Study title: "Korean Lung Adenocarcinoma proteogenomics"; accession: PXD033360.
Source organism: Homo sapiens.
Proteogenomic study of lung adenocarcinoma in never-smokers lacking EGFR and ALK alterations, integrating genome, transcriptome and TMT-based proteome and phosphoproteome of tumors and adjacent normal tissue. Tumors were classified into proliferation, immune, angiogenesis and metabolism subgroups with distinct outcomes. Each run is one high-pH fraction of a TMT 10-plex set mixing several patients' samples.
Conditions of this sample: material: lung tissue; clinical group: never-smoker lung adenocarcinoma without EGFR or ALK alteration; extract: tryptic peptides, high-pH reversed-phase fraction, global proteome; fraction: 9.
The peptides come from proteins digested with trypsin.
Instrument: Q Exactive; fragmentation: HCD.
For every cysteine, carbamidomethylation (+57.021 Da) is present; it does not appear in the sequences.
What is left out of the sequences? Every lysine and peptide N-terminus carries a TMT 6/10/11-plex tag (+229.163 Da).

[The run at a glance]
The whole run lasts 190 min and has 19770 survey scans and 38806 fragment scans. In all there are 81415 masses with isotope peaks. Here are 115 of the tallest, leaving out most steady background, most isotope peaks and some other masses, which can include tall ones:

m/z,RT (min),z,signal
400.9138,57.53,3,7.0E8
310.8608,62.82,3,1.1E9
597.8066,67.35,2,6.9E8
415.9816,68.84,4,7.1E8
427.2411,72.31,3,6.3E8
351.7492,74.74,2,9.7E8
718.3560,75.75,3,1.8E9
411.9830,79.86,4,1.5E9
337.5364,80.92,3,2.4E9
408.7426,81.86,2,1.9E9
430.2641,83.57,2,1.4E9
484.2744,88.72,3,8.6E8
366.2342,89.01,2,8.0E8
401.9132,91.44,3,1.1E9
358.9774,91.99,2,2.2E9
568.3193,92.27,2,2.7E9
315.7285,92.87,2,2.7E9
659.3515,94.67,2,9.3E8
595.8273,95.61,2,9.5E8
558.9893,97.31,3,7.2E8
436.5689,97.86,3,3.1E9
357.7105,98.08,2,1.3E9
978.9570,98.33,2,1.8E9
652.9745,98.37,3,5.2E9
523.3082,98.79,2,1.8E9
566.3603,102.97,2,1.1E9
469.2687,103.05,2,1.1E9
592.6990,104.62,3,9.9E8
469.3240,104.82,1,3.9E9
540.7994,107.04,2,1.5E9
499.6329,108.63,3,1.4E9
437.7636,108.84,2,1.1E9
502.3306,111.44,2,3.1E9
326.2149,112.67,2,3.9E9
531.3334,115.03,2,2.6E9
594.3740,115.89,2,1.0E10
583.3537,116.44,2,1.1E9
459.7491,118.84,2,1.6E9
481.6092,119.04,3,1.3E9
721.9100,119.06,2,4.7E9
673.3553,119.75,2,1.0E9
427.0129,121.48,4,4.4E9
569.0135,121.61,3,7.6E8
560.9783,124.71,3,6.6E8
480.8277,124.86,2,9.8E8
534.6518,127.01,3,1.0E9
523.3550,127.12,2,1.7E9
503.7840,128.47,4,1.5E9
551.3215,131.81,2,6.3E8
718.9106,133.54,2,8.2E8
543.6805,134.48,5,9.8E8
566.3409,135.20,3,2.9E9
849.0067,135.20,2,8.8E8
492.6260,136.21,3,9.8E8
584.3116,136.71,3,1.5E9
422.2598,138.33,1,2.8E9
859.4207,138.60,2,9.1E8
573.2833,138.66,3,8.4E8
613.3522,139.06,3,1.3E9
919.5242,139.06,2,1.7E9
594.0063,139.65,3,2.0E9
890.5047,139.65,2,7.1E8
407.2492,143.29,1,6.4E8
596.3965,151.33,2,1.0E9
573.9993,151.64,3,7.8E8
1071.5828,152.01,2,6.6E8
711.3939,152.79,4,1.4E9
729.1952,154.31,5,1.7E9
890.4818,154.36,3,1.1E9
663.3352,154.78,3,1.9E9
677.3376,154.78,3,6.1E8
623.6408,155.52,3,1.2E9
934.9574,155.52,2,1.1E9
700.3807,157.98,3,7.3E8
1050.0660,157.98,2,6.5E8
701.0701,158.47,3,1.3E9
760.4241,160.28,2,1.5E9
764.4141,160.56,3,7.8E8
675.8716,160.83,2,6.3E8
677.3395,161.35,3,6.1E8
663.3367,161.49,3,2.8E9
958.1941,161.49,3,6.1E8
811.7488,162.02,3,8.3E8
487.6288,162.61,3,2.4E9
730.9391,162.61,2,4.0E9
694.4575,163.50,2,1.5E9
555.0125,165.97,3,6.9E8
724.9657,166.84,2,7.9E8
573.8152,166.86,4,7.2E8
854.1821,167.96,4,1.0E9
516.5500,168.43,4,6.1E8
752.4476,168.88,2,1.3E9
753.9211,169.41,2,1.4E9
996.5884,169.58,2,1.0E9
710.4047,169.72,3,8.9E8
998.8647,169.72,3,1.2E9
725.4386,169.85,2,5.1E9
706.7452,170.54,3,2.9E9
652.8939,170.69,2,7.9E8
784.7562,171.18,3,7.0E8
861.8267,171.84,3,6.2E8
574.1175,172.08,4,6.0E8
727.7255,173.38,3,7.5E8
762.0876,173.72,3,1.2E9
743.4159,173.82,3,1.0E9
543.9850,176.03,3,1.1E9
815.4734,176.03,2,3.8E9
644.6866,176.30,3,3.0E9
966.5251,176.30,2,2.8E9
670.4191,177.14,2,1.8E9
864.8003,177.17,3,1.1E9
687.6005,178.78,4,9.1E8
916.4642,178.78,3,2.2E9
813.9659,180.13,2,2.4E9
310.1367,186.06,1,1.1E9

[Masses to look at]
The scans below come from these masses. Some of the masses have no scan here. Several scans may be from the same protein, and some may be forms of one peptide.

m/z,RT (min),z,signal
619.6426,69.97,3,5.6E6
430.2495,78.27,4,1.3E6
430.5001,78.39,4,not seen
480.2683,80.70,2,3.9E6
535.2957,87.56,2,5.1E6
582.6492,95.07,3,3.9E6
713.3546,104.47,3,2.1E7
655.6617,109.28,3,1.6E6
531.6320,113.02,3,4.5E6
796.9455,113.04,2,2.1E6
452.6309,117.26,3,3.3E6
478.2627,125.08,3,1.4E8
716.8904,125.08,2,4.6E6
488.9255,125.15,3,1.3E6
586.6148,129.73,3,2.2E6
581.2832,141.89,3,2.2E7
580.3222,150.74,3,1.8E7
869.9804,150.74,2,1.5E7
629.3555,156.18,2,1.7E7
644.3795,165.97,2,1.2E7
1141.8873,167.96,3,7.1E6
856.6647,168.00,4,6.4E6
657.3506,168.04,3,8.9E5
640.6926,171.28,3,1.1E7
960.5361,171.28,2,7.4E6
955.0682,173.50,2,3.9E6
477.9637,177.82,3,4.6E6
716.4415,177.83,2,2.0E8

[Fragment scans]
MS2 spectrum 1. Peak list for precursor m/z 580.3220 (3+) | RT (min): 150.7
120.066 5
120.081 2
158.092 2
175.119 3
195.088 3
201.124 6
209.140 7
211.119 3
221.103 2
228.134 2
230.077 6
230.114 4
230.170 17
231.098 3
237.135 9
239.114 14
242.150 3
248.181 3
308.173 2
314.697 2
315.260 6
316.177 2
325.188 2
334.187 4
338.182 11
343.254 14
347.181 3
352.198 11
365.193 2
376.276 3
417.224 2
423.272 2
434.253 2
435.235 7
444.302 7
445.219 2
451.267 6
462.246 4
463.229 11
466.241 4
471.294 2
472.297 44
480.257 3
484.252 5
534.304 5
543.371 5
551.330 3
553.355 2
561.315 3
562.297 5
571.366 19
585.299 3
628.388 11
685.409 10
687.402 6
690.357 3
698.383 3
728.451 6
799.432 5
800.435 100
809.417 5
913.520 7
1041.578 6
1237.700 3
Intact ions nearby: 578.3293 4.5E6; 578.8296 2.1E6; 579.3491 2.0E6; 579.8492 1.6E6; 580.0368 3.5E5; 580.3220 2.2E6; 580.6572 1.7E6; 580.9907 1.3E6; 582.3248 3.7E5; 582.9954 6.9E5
Assignment: LEVGGDIQLTHVQT
ID confidence: 0.99
Protein: Galectin-9 (LGALS9, O00182) (or a close relative)
Peak assignments: 120.066 y1+ | 484.252 y4+ | 585.299 y5+ | 698.383 y6+ | 343.254 b1+ | 472.297 b2+ | 571.366 b3+ | 628.388 b4+ | 685.409 b5+ | 800.435 b6+ | 913.520 b7+ | 1041.578 b8+ | 230.114 y2-H2O+ | 231.098 y2-NH3+ | 466.241 y4-H2O+ | 809.417 y7-NH3+ | 553.355 b3-H2O+ | 1237.700 b10-H2O+ | 315.260 a1+ | 444.302 a2+ | 543.371 a3+ | 209.140 internal HV-CO | 211.119 internal TH-CO | 221.103 internal TH-H2O | 228.134 internal VQ | 230.077 internal GGD | 237.135 internal HV | 239.114 internal TH | 242.150 internal IQ | 334.187 internal LTH-H2O | 338.182 internal THV | 352.198 internal LTH | 365.193 internal HVQ | 451.267 internal LTHV | 480.257 internal QLTH | 230.170 tag ion

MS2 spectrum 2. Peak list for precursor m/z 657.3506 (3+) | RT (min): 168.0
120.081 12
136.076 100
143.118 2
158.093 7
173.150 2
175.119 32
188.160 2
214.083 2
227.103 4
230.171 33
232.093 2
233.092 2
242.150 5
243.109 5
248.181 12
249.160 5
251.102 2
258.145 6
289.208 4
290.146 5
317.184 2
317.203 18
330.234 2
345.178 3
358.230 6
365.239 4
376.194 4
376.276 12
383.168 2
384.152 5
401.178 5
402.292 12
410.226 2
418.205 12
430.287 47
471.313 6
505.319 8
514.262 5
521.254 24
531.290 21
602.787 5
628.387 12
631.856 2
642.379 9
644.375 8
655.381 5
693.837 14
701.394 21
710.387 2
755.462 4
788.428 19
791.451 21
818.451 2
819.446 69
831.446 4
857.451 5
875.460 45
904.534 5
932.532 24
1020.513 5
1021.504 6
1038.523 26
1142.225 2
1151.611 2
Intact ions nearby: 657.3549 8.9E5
Assignment: SLPEYLYSSGLLQDR
ID confidence: 0.99
Protein: Acyl-coenzyme A thioesterase MBLAC2 (MBLAC2, Q68D91)
Peak assignments: 175.119 y1+ | 290.146 y2+ | 418.205 y3+ | 531.290 y4+ | 644.375 y5+ | 701.394 y6+ | 788.428 y7+ | 875.460 y8+ | 1038.523 y9+ | 1151.611 y10+ | 317.203 b1+ | 430.287 b2+ | 819.446 b5+ | 932.532 b6+ | 158.093 y1-NH3+ | 401.178 y3-NH3+ | 514.262 y4-NH3+ | 857.451 y8-H2O+ | 1020.513 y9-H2O+ | 1021.504 y9-NH3+ | 289.208 a1+ | 402.292 a2+ | 791.451 a5+ | 904.534 a6+ | 214.083 internal SSG-H2O | 227.103 internal PE | 232.093 internal SSG | 233.092 internal YS-H2O | 242.150 internal LQ | 251.102 internal YS | 258.145 internal SGL | 345.178 internal SSGL | 136.076 Y immonium | 230.171 tag ion

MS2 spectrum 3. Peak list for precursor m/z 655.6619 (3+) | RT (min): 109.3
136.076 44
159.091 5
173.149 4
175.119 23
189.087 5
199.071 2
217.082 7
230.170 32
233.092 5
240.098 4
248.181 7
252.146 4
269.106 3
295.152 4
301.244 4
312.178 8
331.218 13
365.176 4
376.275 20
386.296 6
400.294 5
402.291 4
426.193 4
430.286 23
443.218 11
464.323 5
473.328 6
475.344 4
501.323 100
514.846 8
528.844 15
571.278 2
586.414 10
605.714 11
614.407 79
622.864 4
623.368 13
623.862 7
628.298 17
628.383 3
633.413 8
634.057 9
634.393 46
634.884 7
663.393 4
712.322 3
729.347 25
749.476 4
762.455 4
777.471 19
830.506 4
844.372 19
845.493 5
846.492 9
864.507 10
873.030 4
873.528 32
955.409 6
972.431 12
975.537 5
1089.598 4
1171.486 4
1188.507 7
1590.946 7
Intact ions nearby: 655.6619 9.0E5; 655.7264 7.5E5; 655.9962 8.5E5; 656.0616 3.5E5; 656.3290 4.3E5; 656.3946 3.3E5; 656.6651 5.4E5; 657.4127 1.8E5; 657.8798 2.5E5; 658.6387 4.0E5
Assignment: TVAIYSEQDTGQMHR
ID confidence: 0.99
Protein: Pyruvate carboxylase, mitochondrial (PC, P11498)
Peak assignments: 175.119 y1+ | 312.178 y2+ | 443.218 y3+ | 571.278 y4+ | 628.298 y5+ | 729.347 y6+ | 365.176 y6++ | 844.372 y7+ | 972.431 y8+ | 1188.507 y10+ | 331.218 b1+ | 430.286 b2+ | 501.323 b3+ | 614.407 b4+ | 777.471 b5+ | 864.507 b6+ | 295.152 y2-NH3+ | 426.193 y3-NH3+ | 712.322 y6-NH3+ | 955.409 y8-NH3+ | 1171.486 y10-NH3+ | 846.492 b6-H2O+ | 975.537 b7-H2O+ | 402.291 a2+ | 473.328 a3+ | 586.414 a4+ | 749.476 a5+ | 189.087 internal SE-CO | 199.071 internal SE-H2O | 217.082 internal SE | 269.106 internal MH | 136.076 Y immonium | 230.170 tag ion

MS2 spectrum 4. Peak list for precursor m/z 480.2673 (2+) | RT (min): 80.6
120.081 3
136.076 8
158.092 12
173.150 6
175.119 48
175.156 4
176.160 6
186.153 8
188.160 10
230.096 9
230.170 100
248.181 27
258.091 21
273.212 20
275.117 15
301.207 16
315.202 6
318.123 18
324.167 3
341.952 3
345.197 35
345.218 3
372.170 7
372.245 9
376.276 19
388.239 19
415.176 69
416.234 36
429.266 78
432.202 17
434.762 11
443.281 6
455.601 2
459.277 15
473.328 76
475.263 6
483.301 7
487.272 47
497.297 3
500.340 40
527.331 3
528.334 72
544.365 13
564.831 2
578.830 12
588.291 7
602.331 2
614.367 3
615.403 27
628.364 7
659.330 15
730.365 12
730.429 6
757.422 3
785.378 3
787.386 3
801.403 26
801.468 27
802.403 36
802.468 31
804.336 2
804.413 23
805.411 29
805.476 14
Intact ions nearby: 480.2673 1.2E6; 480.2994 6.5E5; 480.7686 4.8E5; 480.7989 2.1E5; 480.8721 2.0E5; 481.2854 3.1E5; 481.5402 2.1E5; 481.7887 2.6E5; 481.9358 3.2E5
Assignment: AAGVPCR
ID confidence: 0.90
Protein: Bifunctional polynucleotide phosphatase/kinase (PNKP, Q96T60)
Peak assignments: 175.119 y1+ | 432.202 y3+ | 588.291 y5+ | 659.330 y6+ | 301.207 b1+ | 372.245 b2+ | 429.266 b3+ | 528.334 b4+ | 158.092 y1-NH3+ | 318.123 y2-NH3+ | 415.176 y3-NH3+ | 273.212 a1+ | 500.340 a4+ | 230.170 tag ion

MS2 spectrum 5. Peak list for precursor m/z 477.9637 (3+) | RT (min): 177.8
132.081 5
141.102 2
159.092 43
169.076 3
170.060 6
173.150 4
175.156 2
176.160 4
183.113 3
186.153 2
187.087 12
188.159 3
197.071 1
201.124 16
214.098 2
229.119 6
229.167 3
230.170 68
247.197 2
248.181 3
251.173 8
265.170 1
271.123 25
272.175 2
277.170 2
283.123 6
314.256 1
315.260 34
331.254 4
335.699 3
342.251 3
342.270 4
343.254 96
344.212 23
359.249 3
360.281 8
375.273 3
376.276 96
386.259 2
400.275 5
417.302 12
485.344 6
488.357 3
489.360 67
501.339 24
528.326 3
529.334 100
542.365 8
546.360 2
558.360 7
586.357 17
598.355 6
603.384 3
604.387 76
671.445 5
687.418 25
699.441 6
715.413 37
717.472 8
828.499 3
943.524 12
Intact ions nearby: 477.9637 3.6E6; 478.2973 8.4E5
Assignment: LWWLDLK
ID confidence: 0.99
Protein: Hemopexin (HPX, P02790)
Peak assignments: 376.276 y1+ | 489.360 y2+ | 604.387 y3+ | 717.472 y4+ | 343.254 b1+ | 529.334 b2+ | 715.413 b3+ | 828.499 b4+ | 943.524 b5+ | 359.249 y1-NH3+ | 315.260 a1+ | 501.339 a2+ | 687.418 a3+ | 201.124 internal LD-CO | 229.119 internal LD | 159.092 W immonium | 230.170 tag ion

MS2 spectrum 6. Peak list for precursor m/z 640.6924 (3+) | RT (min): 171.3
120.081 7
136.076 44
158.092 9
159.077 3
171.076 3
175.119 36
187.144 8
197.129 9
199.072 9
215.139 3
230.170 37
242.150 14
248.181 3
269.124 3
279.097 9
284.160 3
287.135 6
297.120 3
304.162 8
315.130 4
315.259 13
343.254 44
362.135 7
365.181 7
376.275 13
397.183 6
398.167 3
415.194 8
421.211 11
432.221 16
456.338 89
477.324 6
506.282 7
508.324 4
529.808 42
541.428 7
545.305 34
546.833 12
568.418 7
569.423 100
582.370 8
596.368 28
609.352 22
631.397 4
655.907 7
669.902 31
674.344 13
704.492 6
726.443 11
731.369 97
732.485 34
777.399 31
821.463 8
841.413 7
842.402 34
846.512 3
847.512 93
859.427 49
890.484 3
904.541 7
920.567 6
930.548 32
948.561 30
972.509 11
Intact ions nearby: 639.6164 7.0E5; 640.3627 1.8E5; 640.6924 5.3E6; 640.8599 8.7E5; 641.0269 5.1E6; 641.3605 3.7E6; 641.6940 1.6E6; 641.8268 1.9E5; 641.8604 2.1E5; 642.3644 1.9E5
Assignment: LLLYDTLQGELQER
ID confidence: 0.99
Protein: Breast cancer metastasis-suppressor 1 (BRMS1, Q9HCU9)
Peak assignments: 175.119 y1+ | 304.162 y2+ | 432.221 y3+ | 545.305 y4+ | 674.344 y5+ | 731.369 y6+ | 859.427 y7+ | 972.509 y8+ | 343.254 b1+ | 456.338 b2+ | 569.423 b3+ | 732.485 b4+ | 847.512 b5+ | 948.561 b6+ | 158.092 y1-NH3+ | 287.135 y2-NH3+ | 415.194 y3-NH3+ | 841.413 y7-H2O+ | 842.402 y7-NH3+ | 421.211 y7-H2O++ | 930.548 b6-H2O+ | 315.259 a1+ | 541.428 a3+ | 704.492 a4+ | 920.567 a6+ | 187.144 internal TL-CO | 197.129 internal TL-H2O | 215.139 internal TL | 242.150 internal LQ | 279.097 internal YD | 297.120 internal QGE-H2O | 315.130 internal QGE | 136.076 Y immonium | 230.170 tag ion

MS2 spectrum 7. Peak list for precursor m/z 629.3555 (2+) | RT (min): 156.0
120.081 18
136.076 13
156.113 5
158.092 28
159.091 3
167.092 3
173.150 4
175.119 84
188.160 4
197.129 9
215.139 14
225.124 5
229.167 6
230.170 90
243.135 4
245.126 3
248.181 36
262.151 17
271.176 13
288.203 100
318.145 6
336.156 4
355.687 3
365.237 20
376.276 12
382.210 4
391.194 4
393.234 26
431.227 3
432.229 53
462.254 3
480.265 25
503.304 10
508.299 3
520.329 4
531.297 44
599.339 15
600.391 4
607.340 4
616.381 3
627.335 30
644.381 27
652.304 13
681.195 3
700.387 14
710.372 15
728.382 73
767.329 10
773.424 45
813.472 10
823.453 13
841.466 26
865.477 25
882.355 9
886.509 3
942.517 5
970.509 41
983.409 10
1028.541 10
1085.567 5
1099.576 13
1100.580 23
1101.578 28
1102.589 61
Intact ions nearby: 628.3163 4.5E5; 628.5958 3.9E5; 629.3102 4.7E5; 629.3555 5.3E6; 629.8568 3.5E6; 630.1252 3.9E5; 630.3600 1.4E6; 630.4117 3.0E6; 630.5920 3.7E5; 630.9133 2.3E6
Assignment: YSFTIELR
ID confidence: 0.99
Protein: Carboxypeptidase B2 (CPB2, Q96IY4)
Peak assignments: 175.119 y1+ | 288.203 y2+ | 865.477 y7+ | 393.234 b1+ | 480.265 b2+ | 627.335 b3+ | 728.382 b4+ | 841.466 b5+ | 970.509 b6+ | 158.092 y1-NH3+ | 271.176 y2-NH3+ | 462.254 b2-H2O+ | 710.372 b4-H2O+ | 823.453 b5-H2O+ | 365.237 a1+ | 599.339 a3+ | 700.387 a4+ | 813.472 a5+ | 942.517 a6+ | 197.129 internal TI-H2O | 215.139 internal TI | 225.124 internal IE-H2O | 243.135 internal IE | 318.145 internal SFT-H2O | 336.156 internal SFT | 120.081 F immonium | 136.076 Y immonium | 230.170 tag ion

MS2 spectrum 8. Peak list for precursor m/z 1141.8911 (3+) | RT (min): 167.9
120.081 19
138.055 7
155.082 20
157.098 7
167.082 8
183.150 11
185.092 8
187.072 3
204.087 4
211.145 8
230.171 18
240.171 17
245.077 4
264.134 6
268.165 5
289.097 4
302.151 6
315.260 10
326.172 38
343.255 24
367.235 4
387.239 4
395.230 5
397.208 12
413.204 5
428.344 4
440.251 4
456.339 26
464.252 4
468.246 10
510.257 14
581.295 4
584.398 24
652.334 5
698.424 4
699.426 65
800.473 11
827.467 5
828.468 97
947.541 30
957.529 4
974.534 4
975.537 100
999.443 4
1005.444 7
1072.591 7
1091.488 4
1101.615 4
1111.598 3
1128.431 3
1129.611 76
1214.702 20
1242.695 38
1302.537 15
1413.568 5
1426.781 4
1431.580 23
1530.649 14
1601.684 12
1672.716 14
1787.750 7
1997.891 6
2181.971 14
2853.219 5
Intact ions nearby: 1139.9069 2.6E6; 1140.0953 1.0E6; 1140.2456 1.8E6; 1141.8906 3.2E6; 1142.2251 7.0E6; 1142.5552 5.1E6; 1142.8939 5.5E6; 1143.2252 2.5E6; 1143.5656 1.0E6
Assignment: LLQDEFPGIPSPLDAAVECHRGECQAEGV
ID confidence: 0.99
Protein: Hemopexin (HPX, P02790)
Peak assignments: 1005.444 y9+ | 1302.537 y11+ | 1431.580 y12+ | 1530.649 y13+ | 1601.684 y14+ | 1672.716 y15+ | 1787.750 y16+ | 1997.891 y18+ | 999.443 y18++ | 2181.971 y20+ | 1091.488 y20++ | 343.255 b1+ | 456.339 b2+ | 584.398 b3+ | 699.426 b4+ | 828.468 b5+ | 975.537 b6+ | 1072.591 b7+ | 1129.611 b8+ | 1242.695 b9+ | 1426.781 b11+ | 157.098 y2-H2O+ | 1413.568 y12-H2O+ | 957.529 b6-H2O+ | 1111.598 b8-H2O+ | 315.260 a1+ | 428.344 a2+ | 800.473 a5+ | 947.541 a6+ | 1101.615 a8+ | 1214.702 a9+ | 155.082 internal PG | 167.082 internal PS-H2O | 183.150 internal IP-CO | 185.092 internal PS | 187.072 internal DA | 211.145 internal IP | 245.077 internal DE | 268.165 internal PGI | 289.097 internal CQ | 302.151 internal FPG | 326.172 internal PLD | 395.230 internal IPSP | 397.208 internal PLDA | 413.204 internal SPLD | 468.246 internal PLDAA | 510.257 internal PSPLD | 581.295 internal PSPLDA | 120.081 F immonium | 230.171 tag ion

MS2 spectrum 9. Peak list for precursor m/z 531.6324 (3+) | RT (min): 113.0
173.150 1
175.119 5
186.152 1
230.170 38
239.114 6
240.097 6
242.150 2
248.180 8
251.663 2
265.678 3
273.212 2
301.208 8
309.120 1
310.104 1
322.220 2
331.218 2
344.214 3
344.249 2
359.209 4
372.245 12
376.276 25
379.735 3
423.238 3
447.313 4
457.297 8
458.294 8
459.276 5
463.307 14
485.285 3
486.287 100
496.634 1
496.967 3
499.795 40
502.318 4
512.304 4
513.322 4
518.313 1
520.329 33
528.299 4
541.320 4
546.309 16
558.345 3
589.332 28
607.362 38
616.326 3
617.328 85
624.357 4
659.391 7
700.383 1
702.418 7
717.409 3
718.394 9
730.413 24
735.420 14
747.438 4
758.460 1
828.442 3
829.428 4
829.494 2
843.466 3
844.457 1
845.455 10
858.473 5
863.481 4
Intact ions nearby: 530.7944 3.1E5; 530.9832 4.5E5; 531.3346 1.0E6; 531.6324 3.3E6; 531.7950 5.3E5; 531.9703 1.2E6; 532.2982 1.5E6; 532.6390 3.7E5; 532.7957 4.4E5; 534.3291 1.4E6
Assignment: AANMLQQSGSK
ID confidence: 0.99
Protein: ATP-dependent DNA helicase Q1 (RECQL, P46063)
Peak assignments: 376.276 y1+ | 463.307 y2+ | 520.329 y3+ | 607.362 y4+ | 735.420 y5+ | 863.481 y6+ | 301.208 b1+ | 372.245 b2+ | 486.287 b3+ | 617.328 b4+ | 730.413 b5+ | 858.473 b6+ | 502.318 y3-H2O+ | 251.663 y3-H2O++ | 717.409 y5-H2O+ | 718.394 y5-NH3+ | 359.209 y5-H2O++ | 423.238 y6-H2O++ | 273.212 a1+ | 344.249 a2+ | 458.294 a3+ | 589.332 a4+ | 702.418 a5+ | 242.150 internal LQ | 230.170 tag ion

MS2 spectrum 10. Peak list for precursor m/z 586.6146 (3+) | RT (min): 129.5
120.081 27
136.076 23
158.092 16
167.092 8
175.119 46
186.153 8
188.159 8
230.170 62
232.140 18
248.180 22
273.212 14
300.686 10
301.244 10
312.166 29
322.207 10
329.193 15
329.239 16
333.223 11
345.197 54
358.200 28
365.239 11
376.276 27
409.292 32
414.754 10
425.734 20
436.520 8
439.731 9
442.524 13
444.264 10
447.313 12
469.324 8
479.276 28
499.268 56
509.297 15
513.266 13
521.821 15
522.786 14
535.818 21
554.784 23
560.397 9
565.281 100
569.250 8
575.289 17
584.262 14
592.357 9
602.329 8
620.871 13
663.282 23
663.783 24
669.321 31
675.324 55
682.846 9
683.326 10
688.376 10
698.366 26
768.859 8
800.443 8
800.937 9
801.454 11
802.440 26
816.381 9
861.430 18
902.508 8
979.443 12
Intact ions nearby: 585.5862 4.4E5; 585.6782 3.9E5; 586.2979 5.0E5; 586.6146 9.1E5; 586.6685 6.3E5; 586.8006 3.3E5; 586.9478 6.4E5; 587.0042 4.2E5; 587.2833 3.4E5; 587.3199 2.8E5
Assignment: DVRDYFM[Oxidation]PCPGR
ID confidence: 0.99
Protein: Hemopexin (HPX, P02790)
Peak assignments: 175.119 y1+ | 232.140 y2+ | 329.193 y3+ | 345.197 b1+ | 444.264 b2+ | 300.686 b3++ | 358.200 b4++ | 439.731 b5++ | 513.266 b6++ | 158.092 y1-NH3+ | 312.166 y3-NH3+ | 569.250 y5-NH3+ | 816.381 y7-CH4SO+ | 979.443 y8-CH4SO+ | 698.366 b4-NH3+ | 861.430 b5-NH3+ | 565.281 parent-CH4SO+++ | 120.081 F immonium | 136.076 Y immonium | 230.170 tag ion

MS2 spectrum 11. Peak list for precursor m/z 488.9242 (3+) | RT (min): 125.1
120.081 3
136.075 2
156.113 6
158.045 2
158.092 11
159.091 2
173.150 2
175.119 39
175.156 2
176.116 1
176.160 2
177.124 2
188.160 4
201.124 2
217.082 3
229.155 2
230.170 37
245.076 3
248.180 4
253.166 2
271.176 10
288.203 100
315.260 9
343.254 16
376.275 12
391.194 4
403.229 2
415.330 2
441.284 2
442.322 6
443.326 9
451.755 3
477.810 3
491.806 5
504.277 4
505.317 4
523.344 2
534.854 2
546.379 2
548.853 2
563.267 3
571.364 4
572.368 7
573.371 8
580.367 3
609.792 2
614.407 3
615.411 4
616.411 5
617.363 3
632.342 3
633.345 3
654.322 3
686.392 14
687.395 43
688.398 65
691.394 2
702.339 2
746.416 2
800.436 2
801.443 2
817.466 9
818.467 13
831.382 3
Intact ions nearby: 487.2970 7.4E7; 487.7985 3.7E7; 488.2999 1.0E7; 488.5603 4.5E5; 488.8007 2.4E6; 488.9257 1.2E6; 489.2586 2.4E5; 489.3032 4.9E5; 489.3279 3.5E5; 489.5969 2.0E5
Assignment: W[Dioxidation]DRELISER
ID confidence: 0.40
Protein: Hemopexin (HPX, P02790), if the peptide is right
Peak assignments: 175.119 y1+ | 391.194 y3+ | 504.277 y4+ | 617.363 y5+ | 451.755 y7++ | 563.267 b2+ | 158.092 y1-NH3+ | 702.339 b3-NH3+ | 831.382 b4-NH3+ | 159.091 W immonium | 230.170 tag ion

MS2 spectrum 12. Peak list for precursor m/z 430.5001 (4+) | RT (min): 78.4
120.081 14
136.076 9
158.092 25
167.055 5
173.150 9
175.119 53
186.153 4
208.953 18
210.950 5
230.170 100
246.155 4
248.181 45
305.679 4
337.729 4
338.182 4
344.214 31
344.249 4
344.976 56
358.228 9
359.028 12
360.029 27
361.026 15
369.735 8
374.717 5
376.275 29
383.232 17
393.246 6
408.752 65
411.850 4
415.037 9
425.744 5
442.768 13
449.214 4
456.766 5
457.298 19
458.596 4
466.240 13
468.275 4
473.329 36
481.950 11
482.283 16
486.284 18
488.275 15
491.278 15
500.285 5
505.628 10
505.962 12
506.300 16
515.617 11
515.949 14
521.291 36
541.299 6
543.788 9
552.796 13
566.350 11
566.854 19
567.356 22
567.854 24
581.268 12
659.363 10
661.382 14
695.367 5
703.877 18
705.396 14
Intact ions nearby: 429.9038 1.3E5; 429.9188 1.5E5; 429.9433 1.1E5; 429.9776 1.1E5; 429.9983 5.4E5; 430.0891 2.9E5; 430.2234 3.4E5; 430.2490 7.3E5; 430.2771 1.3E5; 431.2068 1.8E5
Assignment: NLREDGEKAAR as its M+2 isotope
ID confidence: 0.99
Protein: Guanine nucleotide-binding protein G(i) subunit alpha-2 (GNAI2, P04899) (or a close relative)
Peak assignments: 175.119 y1+ | 246.155 y2+ | 337.729 y4++ | 488.275 y7++ | 552.796 y8++ | 458.596 y10+++ | 344.214 b1+ | 457.298 b2+ | 491.278 b9+++ | 158.092 y1-NH3+ | 393.246 y5-H2O++ | 543.788 y8-H2O++ | 425.744 parent-NH3++++ | 230.170 tag ion

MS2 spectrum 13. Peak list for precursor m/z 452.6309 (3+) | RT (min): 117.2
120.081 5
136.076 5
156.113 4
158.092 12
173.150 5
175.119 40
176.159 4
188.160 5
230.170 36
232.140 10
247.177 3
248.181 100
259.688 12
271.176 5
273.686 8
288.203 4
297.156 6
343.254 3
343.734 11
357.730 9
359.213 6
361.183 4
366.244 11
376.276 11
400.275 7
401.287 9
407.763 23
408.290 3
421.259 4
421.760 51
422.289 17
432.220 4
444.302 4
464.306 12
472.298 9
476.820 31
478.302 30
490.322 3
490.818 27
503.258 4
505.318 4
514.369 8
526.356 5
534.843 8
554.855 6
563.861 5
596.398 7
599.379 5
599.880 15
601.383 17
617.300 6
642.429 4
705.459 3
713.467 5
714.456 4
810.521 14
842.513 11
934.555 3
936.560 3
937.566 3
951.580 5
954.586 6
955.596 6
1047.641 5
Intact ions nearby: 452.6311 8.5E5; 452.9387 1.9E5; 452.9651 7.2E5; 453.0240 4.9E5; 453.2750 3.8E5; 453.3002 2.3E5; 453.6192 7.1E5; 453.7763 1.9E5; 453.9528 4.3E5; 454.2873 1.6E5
Assignment: RVGGSRILLR
ID confidence: 0.99
Protein: Neurolysin, mitochondrial (NLN, Q9BYT8)
Peak assignments: 175.119 y1+ | 288.203 y2+ | 401.287 y3+ | 514.369 y4+ | 407.763 y7++ | 599.379 b4+ | 842.513 b6+ | 421.760 b6++ | 955.596 b7+ | 478.302 b7++ | 534.843 b8++ | 158.092 y1-NH3+ | 271.176 y2-NH3+ | 230.170 tag ion

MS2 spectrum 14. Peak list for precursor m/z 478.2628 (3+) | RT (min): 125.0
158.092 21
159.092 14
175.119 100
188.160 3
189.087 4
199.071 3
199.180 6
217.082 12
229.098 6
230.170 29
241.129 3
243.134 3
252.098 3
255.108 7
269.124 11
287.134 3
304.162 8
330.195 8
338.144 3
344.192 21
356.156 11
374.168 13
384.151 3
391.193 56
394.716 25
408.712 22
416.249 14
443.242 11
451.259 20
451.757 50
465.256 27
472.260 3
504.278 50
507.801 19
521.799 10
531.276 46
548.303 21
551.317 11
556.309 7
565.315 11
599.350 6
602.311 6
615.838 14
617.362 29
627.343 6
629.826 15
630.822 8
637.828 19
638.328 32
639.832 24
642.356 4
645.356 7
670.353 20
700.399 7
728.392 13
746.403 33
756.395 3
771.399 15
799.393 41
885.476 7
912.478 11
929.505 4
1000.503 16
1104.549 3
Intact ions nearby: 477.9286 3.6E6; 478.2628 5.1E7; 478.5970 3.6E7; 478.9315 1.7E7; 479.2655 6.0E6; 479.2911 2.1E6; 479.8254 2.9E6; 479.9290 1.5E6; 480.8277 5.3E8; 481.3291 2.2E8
Assignment: WDRELISER
ID confidence: 0.99
Protein: Hemopexin (HPX, P02790)
Peak assignments: 175.119 y1+ | 304.162 y2+ | 391.193 y3+ | 504.278 y4+ | 617.362 y5+ | 746.403 y6+ | 451.757 y7++ | 416.249 b1+ | 531.276 b2+ | 344.192 b3++ | 408.712 b4++ | 929.505 b5+ | 465.256 b5++ | 521.799 b6++ | 565.315 b7++ | 158.092 y1-NH3+ | 287.134 y2-NH3+ | 374.168 y3-NH3+ | 599.350 y5-H2O+ | 728.392 y6-H2O+ | 885.476 y7-NH3+ | 443.242 y7-NH3++ | 1000.503 y8-NH3+ | 670.353 b3-NH3+ | 799.393 b4-NH3+ | 912.478 b5-NH3+ | 556.309 b7-H2O++ | 472.260 parent-H2O+++ | 189.087 internal SE-CO | 199.071 internal SE-H2O | 217.082 internal SE | 243.134 internal EL | 159.092 W immonium | 230.170 tag ion

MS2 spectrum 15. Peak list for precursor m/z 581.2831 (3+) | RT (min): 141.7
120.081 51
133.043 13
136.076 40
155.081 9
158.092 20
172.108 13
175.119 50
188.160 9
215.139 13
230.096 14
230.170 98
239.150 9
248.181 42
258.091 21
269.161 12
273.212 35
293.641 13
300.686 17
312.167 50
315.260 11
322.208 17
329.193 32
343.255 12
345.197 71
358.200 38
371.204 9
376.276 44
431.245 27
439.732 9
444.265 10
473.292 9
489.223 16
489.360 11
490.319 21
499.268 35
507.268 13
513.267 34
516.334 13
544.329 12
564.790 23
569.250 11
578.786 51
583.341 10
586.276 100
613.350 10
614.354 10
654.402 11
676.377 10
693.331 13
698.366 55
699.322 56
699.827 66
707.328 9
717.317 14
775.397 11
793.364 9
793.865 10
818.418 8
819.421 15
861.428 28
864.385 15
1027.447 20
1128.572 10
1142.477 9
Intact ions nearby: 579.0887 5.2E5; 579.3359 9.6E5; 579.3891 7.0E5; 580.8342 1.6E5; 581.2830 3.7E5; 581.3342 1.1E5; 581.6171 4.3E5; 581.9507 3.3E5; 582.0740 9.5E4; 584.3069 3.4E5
Compared with scan 10, the neutral mass is about 15.99 Da lighter. Recurring here: scan 10's b1+, b2+, b3++, b4++, b5++, b6++, y1+ and y3+.
Assignment: DVRDYFMPCPGR
ID confidence: 0.99
Protein: Hemopexin (HPX, P02790)
Peak assignments: 175.119 y1+ | 329.193 y3+ | 489.223 y4+ | 586.276 y5+ | 293.641 y5++ | 717.317 y6+ | 864.385 y7+ | 1027.447 y8+ | 1142.477 y9+ | 699.322 y11++ | 345.197 b1+ | 444.265 b2+ | 300.686 b3++ | 358.200 b4++ | 439.732 b5++ | 513.267 b6++ | 578.786 b7++ | 707.328 b9++ | 158.092 y1-NH3+ | 312.167 y3-NH3+ | 569.250 y5-NH3+ | 583.341 b3-NH3+ | 698.366 b4-NH3+ | 861.428 b5-NH3+ | 155.081 internal PG | 230.096 internal PC-CO | 258.091 internal PC | 371.204 internal VRD | 120.081 F immonium | 133.043 C(cam) immonium | 136.076 Y immonium | 230.170 tag ion | 699.827 y11++ iso1

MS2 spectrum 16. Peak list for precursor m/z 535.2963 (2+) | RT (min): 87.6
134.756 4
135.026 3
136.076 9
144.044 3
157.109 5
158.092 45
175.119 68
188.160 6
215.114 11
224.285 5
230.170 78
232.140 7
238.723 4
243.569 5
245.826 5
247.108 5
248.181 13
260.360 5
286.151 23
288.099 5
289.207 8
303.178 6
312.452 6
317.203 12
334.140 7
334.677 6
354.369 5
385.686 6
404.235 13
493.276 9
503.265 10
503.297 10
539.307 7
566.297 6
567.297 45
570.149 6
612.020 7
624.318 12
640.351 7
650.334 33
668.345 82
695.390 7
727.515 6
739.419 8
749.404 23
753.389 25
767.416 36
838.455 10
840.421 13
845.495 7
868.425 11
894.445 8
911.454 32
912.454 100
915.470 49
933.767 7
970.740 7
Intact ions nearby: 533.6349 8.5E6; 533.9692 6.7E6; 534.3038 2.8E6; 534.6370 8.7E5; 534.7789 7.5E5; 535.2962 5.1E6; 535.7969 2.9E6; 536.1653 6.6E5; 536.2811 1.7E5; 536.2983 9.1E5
Assignment: SSYTVAGR
ID confidence: 0.99
Protein: Neurolysin, mitochondrial (NLN, Q9BYT8)
Peak assignments: 175.119 y1+ | 232.140 y2+ | 303.178 y3+ | 503.297 y5+ | 753.389 y7+ | 317.203 b1+ | 404.235 b2+ | 567.297 b3+ | 668.345 b4+ | 767.416 b5+ | 838.455 b6+ | 157.109 y1-H2O+ | 158.092 y1-NH3+ | 215.114 y2-NH3+ | 286.151 y3-NH3+ | 650.334 b4-H2O+ | 749.404 b5-H2O+ | 289.207 a1+ | 539.307 a3+ | 640.351 a4+ | 739.419 a5+ | 136.076 Y immonium | 230.170 tag ion

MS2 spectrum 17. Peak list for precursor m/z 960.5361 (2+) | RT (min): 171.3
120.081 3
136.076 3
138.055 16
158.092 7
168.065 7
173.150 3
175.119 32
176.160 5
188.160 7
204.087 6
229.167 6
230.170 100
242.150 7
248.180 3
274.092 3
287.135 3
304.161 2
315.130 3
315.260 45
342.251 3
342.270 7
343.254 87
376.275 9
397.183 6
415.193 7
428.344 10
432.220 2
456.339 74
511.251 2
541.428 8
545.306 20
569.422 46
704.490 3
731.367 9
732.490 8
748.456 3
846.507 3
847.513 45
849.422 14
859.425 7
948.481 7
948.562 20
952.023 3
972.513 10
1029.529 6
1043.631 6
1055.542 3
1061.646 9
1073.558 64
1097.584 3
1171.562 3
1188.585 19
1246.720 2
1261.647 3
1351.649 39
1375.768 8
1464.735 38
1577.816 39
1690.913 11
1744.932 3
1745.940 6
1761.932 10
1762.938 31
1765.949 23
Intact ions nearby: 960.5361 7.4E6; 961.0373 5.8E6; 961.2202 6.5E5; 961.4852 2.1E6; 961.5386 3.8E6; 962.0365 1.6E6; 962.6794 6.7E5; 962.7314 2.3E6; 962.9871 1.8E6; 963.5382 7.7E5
Same neutral mass as scan 6, at another charge and at about the same time. Recurring here: scan 6's b6+, y1+, y2+, y3+, y4+, y6+, y7+ and y8+.
Assignment: LLLYDTLQGELQER
ID confidence: 0.99
Protein: Breast cancer metastasis-suppressor 1 (BRMS1, Q9HCU9)
Peak assignments: 175.119 y1+ | 304.161 y2+ | 432.220 y3+ | 545.306 y4+ | 731.367 y6+ | 859.425 y7+ | 972.513 y8+ | 1073.558 y9+ | 1188.585 y10+ | 1351.649 y11+ | 1464.735 y12+ | 1577.816 y13+ | 343.254 b1+ | 456.339 b2+ | 569.422 b3+ | 732.490 b4+ | 847.513 b5+ | 948.562 b6+ | 1061.646 b7+ | 1246.720 b9+ | 1375.768 b10+ | 1745.940 b13+ | 158.092 y1-NH3+ | 287.135 y2-NH3+ | 415.193 y3-NH3+ | 1055.542 y9-H2O+ | 1171.562 y10-NH3+ | 1043.631 b7-H2O+ | 315.260 a1+ | 428.344 a2+ | 541.428 a3+ | 704.490 a4+ | 952.023 parent-NH3++ | 242.150 internal LQ | 315.130 internal QGE | 136.076 Y immonium | 230.170 tag ion

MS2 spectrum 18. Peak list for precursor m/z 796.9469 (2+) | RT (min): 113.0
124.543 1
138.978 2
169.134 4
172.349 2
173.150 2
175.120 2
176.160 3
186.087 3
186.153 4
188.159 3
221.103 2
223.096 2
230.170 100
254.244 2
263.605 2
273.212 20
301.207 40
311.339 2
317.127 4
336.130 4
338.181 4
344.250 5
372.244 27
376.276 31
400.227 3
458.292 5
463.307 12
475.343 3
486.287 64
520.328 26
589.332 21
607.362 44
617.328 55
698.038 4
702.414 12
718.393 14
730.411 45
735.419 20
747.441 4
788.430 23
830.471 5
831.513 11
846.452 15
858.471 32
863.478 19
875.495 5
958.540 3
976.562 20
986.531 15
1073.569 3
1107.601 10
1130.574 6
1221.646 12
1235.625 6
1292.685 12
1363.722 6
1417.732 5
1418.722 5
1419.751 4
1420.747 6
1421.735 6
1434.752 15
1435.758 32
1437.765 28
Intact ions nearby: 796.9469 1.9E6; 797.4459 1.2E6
Same neutral mass as scan 9, in a different charge state and at about the same time. The peaks in common include scan 9's b5+, b6+, y1+, y2+, y3+, y4+, y5+ and y6+.
Assignment: AANMLQQSGSK
ID confidence: 0.99
Protein: ATP-dependent DNA helicase Q1 (RECQL, P46063)
Peak assignments: 376.276 y1+ | 463.307 y2+ | 520.328 y3+ | 607.362 y4+ | 735.419 y5+ | 863.478 y6+ | 976.562 y7+ | 1107.601 y8+ | 1221.646 y9+ | 1292.685 y10+ | 301.207 b1+ | 372.244 b2+ | 486.287 b3+ | 617.328 b4+ | 730.411 b5+ | 858.471 b6+ | 986.531 b7+ | 1073.569 b8+ | 1130.574 b9+ | 718.393 y5-NH3+ | 846.452 y6-NH3+ | 273.212 a1+ | 344.250 a2+ | 458.292 a3+ | 589.332 a4+ | 702.414 a5+ | 830.471 a6+ | 958.540 a7+ | 788.430 parent-NH3++ | 186.087 internal AN | 317.127 internal ANM | 230.170 tag ion

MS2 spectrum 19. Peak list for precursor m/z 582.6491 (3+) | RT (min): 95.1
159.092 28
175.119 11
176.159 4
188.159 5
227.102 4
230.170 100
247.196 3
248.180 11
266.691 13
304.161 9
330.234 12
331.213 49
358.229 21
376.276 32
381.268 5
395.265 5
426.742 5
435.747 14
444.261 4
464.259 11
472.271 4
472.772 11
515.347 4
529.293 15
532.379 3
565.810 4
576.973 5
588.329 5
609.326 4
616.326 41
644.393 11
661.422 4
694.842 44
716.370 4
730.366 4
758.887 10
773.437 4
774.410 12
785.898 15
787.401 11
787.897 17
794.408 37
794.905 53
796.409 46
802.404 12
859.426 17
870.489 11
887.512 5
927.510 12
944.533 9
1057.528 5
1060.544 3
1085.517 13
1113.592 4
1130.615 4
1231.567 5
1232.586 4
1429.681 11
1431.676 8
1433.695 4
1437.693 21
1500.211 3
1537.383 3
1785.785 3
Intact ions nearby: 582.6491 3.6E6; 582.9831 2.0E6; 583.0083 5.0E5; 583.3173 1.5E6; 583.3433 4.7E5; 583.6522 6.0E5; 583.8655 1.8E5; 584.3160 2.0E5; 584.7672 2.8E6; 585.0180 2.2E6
Assignment: QNGSWGPEERK
ID confidence: 0.99
Protein: Galectin-9 (LGALS9, O00182)
Peak assignments: 376.276 y1+ | 532.379 y2+ | 266.691 y2++ | 661.422 y3+ | 331.213 y3++ | 887.512 y5+ | 444.261 y5++ | 944.533 y6+ | 472.772 y6++ | 1130.615 y7+ | 565.810 y7++ | 609.326 y8++ | 358.229 b1+ | 472.271 b2+ | 529.293 b3+ | 616.326 b4+ | 802.404 b5+ | 859.426 b6+ | 1085.517 b8+ | 515.347 y2-NH3+ | 644.393 y3-NH3+ | 773.437 y4-NH3+ | 870.489 y5-NH3+ | 435.747 y5-NH3++ | 927.510 y6-NH3+ | 464.259 y6-NH3++ | 1113.592 y7-NH3+ | 330.234 a1+ | 588.329 a4+ | 774.410 a5+ | 1057.528 a8+ | 576.973 parent-NH3+++ | 227.102 internal PE | 159.092 W immonium | 230.170 tag ion

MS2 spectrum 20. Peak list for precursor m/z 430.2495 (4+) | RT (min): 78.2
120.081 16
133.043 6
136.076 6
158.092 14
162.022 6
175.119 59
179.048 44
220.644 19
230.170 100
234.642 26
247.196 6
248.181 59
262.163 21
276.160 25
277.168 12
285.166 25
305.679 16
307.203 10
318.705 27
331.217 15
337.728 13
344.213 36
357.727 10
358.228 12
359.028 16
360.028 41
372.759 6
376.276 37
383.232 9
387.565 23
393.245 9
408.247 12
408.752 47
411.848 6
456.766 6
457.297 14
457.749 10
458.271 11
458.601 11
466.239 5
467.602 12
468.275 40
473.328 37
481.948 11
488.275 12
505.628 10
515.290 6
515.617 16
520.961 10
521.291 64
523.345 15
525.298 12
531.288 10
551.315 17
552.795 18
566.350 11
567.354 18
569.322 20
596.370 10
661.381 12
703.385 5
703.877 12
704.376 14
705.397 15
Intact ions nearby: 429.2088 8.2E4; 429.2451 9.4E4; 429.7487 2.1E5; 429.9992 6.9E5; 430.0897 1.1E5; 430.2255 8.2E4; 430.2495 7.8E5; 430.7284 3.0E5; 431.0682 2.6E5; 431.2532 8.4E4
Assignment: NLREDGEKAAR as its M+1 isotope
ID confidence: 0.99
Protein: Guanine nucleotide-binding protein G(i) subunit alpha-2 (GNAI2, P04899) (or a close relative)
Peak assignments: 175.119 y1+ | 337.728 y4++ | 488.275 y7++ | 552.795 y8++ | 344.213 b1+ | 457.297 b2+ | 307.203 b3++ | 457.749 b6++ | 467.602 b8+++ | 158.092 y1-NH3+ | 393.245 y5-H2O++ | 596.370 b3-NH3+ | 230.170 tag ion

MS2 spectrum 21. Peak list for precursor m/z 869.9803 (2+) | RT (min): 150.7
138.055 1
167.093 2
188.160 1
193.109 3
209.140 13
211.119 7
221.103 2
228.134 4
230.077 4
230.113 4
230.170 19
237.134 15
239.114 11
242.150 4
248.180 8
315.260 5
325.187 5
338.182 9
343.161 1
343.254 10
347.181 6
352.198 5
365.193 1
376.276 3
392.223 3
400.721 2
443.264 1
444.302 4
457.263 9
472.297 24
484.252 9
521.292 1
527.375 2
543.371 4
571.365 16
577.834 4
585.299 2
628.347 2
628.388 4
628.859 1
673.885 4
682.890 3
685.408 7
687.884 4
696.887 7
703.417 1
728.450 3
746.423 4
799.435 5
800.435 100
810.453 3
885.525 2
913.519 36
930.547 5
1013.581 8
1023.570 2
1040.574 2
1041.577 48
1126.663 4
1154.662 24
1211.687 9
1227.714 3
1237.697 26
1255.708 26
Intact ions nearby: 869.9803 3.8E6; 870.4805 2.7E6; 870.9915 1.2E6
Same neutral mass as scan 1, at another charge and at about the same time. Shared peaks include scan 1's b3+, b4+, b5+, b6+, b7+, b8+, y4+ and y5+.
Assignment: LEVGGDIQLTHVQT
ID confidence: 0.99
Protein: Galectin-9 (LGALS9, O00182) (or a close relative)
Peak assignments: 484.252 y4+ | 585.299 y5+ | 343.254 b1+ | 472.297 b2+ | 571.365 b3+ | 628.388 b4+ | 685.408 b5+ | 800.435 b6+ | 913.519 b7+ | 1041.577 b8+ | 1154.662 b9+ | 1255.708 b10+ | 696.887 b11++ | 746.423 b12++ | 810.453 b13++ | 230.113 y2-H2O+ | 1023.570 b8-H2O+ | 1237.697 b10-H2O+ | 687.884 b11-H2O++ | 315.260 a1+ | 444.302 a2+ | 543.371 a3+ | 885.525 a7+ | 1013.581 a8+ | 1126.663 a9+ | 1227.714 a10+ | 209.140 internal HV-CO | 211.119 internal TH-CO | 221.103 internal TH-H2O | 228.134 internal VQ | 230.077 internal GGD | 237.134 internal HV | 239.114 internal TH | 242.150 internal IQ | 338.182 internal THV | 343.161 internal EVGG | 352.198 internal LTH | 365.193 internal HVQ | 230.170 tag ion

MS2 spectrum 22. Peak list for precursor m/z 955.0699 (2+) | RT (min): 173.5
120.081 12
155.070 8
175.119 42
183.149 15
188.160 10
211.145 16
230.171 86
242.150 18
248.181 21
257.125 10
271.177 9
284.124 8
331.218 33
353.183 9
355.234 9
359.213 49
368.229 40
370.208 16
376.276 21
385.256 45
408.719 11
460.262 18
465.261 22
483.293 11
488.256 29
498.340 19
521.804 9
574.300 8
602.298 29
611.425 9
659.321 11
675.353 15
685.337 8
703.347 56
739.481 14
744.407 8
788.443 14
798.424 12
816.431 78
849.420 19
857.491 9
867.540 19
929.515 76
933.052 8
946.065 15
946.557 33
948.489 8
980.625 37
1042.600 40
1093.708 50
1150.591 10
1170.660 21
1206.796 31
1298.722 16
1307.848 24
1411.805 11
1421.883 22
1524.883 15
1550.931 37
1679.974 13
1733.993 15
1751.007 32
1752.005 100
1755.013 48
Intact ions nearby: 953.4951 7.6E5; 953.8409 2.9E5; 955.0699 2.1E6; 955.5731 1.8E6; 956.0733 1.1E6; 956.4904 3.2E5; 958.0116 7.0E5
Assignment: EENTIILQQLLPLR
ID confidence: 0.99
Protein: Neurolysin, mitochondrial (NLN, Q9BYT8)
Peak assignments: 175.119 y1+ | 385.256 y3+ | 498.340 y4+ | 611.425 y5+ | 739.481 y6+ | 867.540 y7+ | 980.625 y8+ | 1093.708 y9+ | 1206.796 y10+ | 1307.848 y11+ | 1421.883 y12+ | 1550.931 y13+ | 359.213 b1+ | 488.256 b2+ | 602.298 b3+ | 703.347 b4+ | 816.431 b5+ | 929.515 b6+ | 1042.600 b7+ | 1170.660 b8+ | 1298.722 b9+ | 1411.805 b10+ | 1524.883 b11+ | 271.177 y2-NH3+ | 368.229 y3-NH3+ | 685.337 b4-H2O+ | 798.424 b5-H2O+ | 331.218 a1+ | 460.262 a2+ | 574.300 a3+ | 675.353 a4+ | 946.065 parent-H2O++ | 946.557 parent-NH3++ | 183.149 internal LP-CO | 211.145 internal LP | 242.150 internal LQ | 257.125 internal QQ | 355.234 internal ILQ | 370.208 internal LQQ | 483.293 internal ILQQ | 230.171 tag ion

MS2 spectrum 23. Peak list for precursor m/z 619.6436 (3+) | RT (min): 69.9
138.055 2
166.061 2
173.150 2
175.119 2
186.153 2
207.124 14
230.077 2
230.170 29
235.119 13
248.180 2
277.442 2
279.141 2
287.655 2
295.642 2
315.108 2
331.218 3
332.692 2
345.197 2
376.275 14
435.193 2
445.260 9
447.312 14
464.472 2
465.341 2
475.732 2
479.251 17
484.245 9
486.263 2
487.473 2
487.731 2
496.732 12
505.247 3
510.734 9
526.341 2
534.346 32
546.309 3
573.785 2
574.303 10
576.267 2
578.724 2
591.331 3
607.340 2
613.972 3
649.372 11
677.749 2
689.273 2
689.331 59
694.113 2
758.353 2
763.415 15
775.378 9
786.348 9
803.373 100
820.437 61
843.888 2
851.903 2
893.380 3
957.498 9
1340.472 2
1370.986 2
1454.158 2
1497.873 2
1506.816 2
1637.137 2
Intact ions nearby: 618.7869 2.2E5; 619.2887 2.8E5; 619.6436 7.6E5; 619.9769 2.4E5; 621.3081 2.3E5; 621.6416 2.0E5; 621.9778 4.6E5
Assignment: TNEDNPHGNDSAK
ID confidence: 0.99
Protein: X-ray repair cross-complementing protein 6 (XRCC6, P12956)
Peak assignments: 376.275 y1+ | 447.312 y2+ | 534.346 y3+ | 649.372 y4+ | 763.415 y5+ | 820.437 y6+ | 957.498 y7+ | 479.251 y7++ | 331.218 b1+ | 445.260 b2+ | 574.303 b3+ | 689.331 b4+ | 803.373 b5+ | 786.348 b5-NH3+ | 510.734 b7-NH3++ | 546.309 a3+ | 775.378 a5+ | 613.972 parent-NH3+++ | 207.124 internal PH-CO | 230.077 internal DN | 235.119 internal PH | 230.170 tag ion

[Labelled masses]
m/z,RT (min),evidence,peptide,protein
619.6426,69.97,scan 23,TNEDNPHGNDSAK,XRCC6
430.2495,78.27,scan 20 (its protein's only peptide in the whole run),NLREDGEKAAR as its M+1 isotope,GNAI2 (or a close relative) (rests on one peptide)
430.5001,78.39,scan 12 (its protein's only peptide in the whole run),NLREDGEKAAR as its M+2 isotope,GNAI2 (or a close relative) (rests on one peptide)
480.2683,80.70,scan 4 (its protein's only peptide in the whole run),AAGVPCR,PNKP (rests on one peptide)
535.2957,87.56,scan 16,SSYTVAGR,NLN
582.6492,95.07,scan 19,QNGSWGPEERK,LGALS9
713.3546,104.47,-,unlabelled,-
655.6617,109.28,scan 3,TVAIYSEQDTGQMHR,PC
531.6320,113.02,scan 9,AANMLQQSGSK,RECQL
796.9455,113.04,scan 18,AANMLQQSGSK,RECQL
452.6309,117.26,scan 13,RVGGSRILLR,NLN
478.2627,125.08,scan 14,WDRELISER,HPX
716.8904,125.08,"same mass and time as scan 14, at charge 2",WDRELISER,HPX
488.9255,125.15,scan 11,W[Dioxidation]DRELISER (only a guess),"HPX, if the peptide is right"
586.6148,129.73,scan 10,DVRDYFM[Oxidation]PCPGR,HPX
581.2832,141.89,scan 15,DVRDYFMPCPGR,HPX
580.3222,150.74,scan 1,LEVGGDIQLTHVQT,LGALS9 (or a close relative)
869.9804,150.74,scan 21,LEVGGDIQLTHVQT,LGALS9 (or a close relative)
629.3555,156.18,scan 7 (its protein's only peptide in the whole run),YSFTIELR,CPB2 (rests on one peptide)
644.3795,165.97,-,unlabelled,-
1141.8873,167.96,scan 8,LLQDEFPGIPSPLDAAVECHRGECQAEGV,HPX
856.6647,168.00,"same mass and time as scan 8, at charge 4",LLQDEFPGIPSPLDAAVECHRGECQAEGV,HPX
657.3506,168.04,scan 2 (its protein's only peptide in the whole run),SLPEYLYSSGLLQDR,MBLAC2 (rests on one peptide)
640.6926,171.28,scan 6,LLLYDTLQGELQER,BRMS1
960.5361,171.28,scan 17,LLLYDTLQGELQER,BRMS1
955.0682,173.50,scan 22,EENTIILQQLLPLR,NLN
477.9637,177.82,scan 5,LWWLDLK,HPX
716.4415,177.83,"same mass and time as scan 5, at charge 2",LWWLDLK,HPX

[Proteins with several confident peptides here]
- Scans 1, 19 and 21: 2 peptides of Galectin-9 (LGALS9, O00182). These scans cover residues 78-88 and 342-355 of its 355 residues. 1 of the peptides could also come from a close relative.
- Scans 5, 8, 10, 14 and 15: 4 peptides of Hemopexin (HPX, P02790). These scans cover residues 81-89, 131-159, 223-234 and 380-386 of its 462 residues. Scan 11 may belong here too.
- Scans 13, 16 and 22: 3 peptides of Neurolysin, mitochondrial (NLN, Q9BYT8). These scans cover residues 14-23, 38-45 and 274-287 of its 704 residues.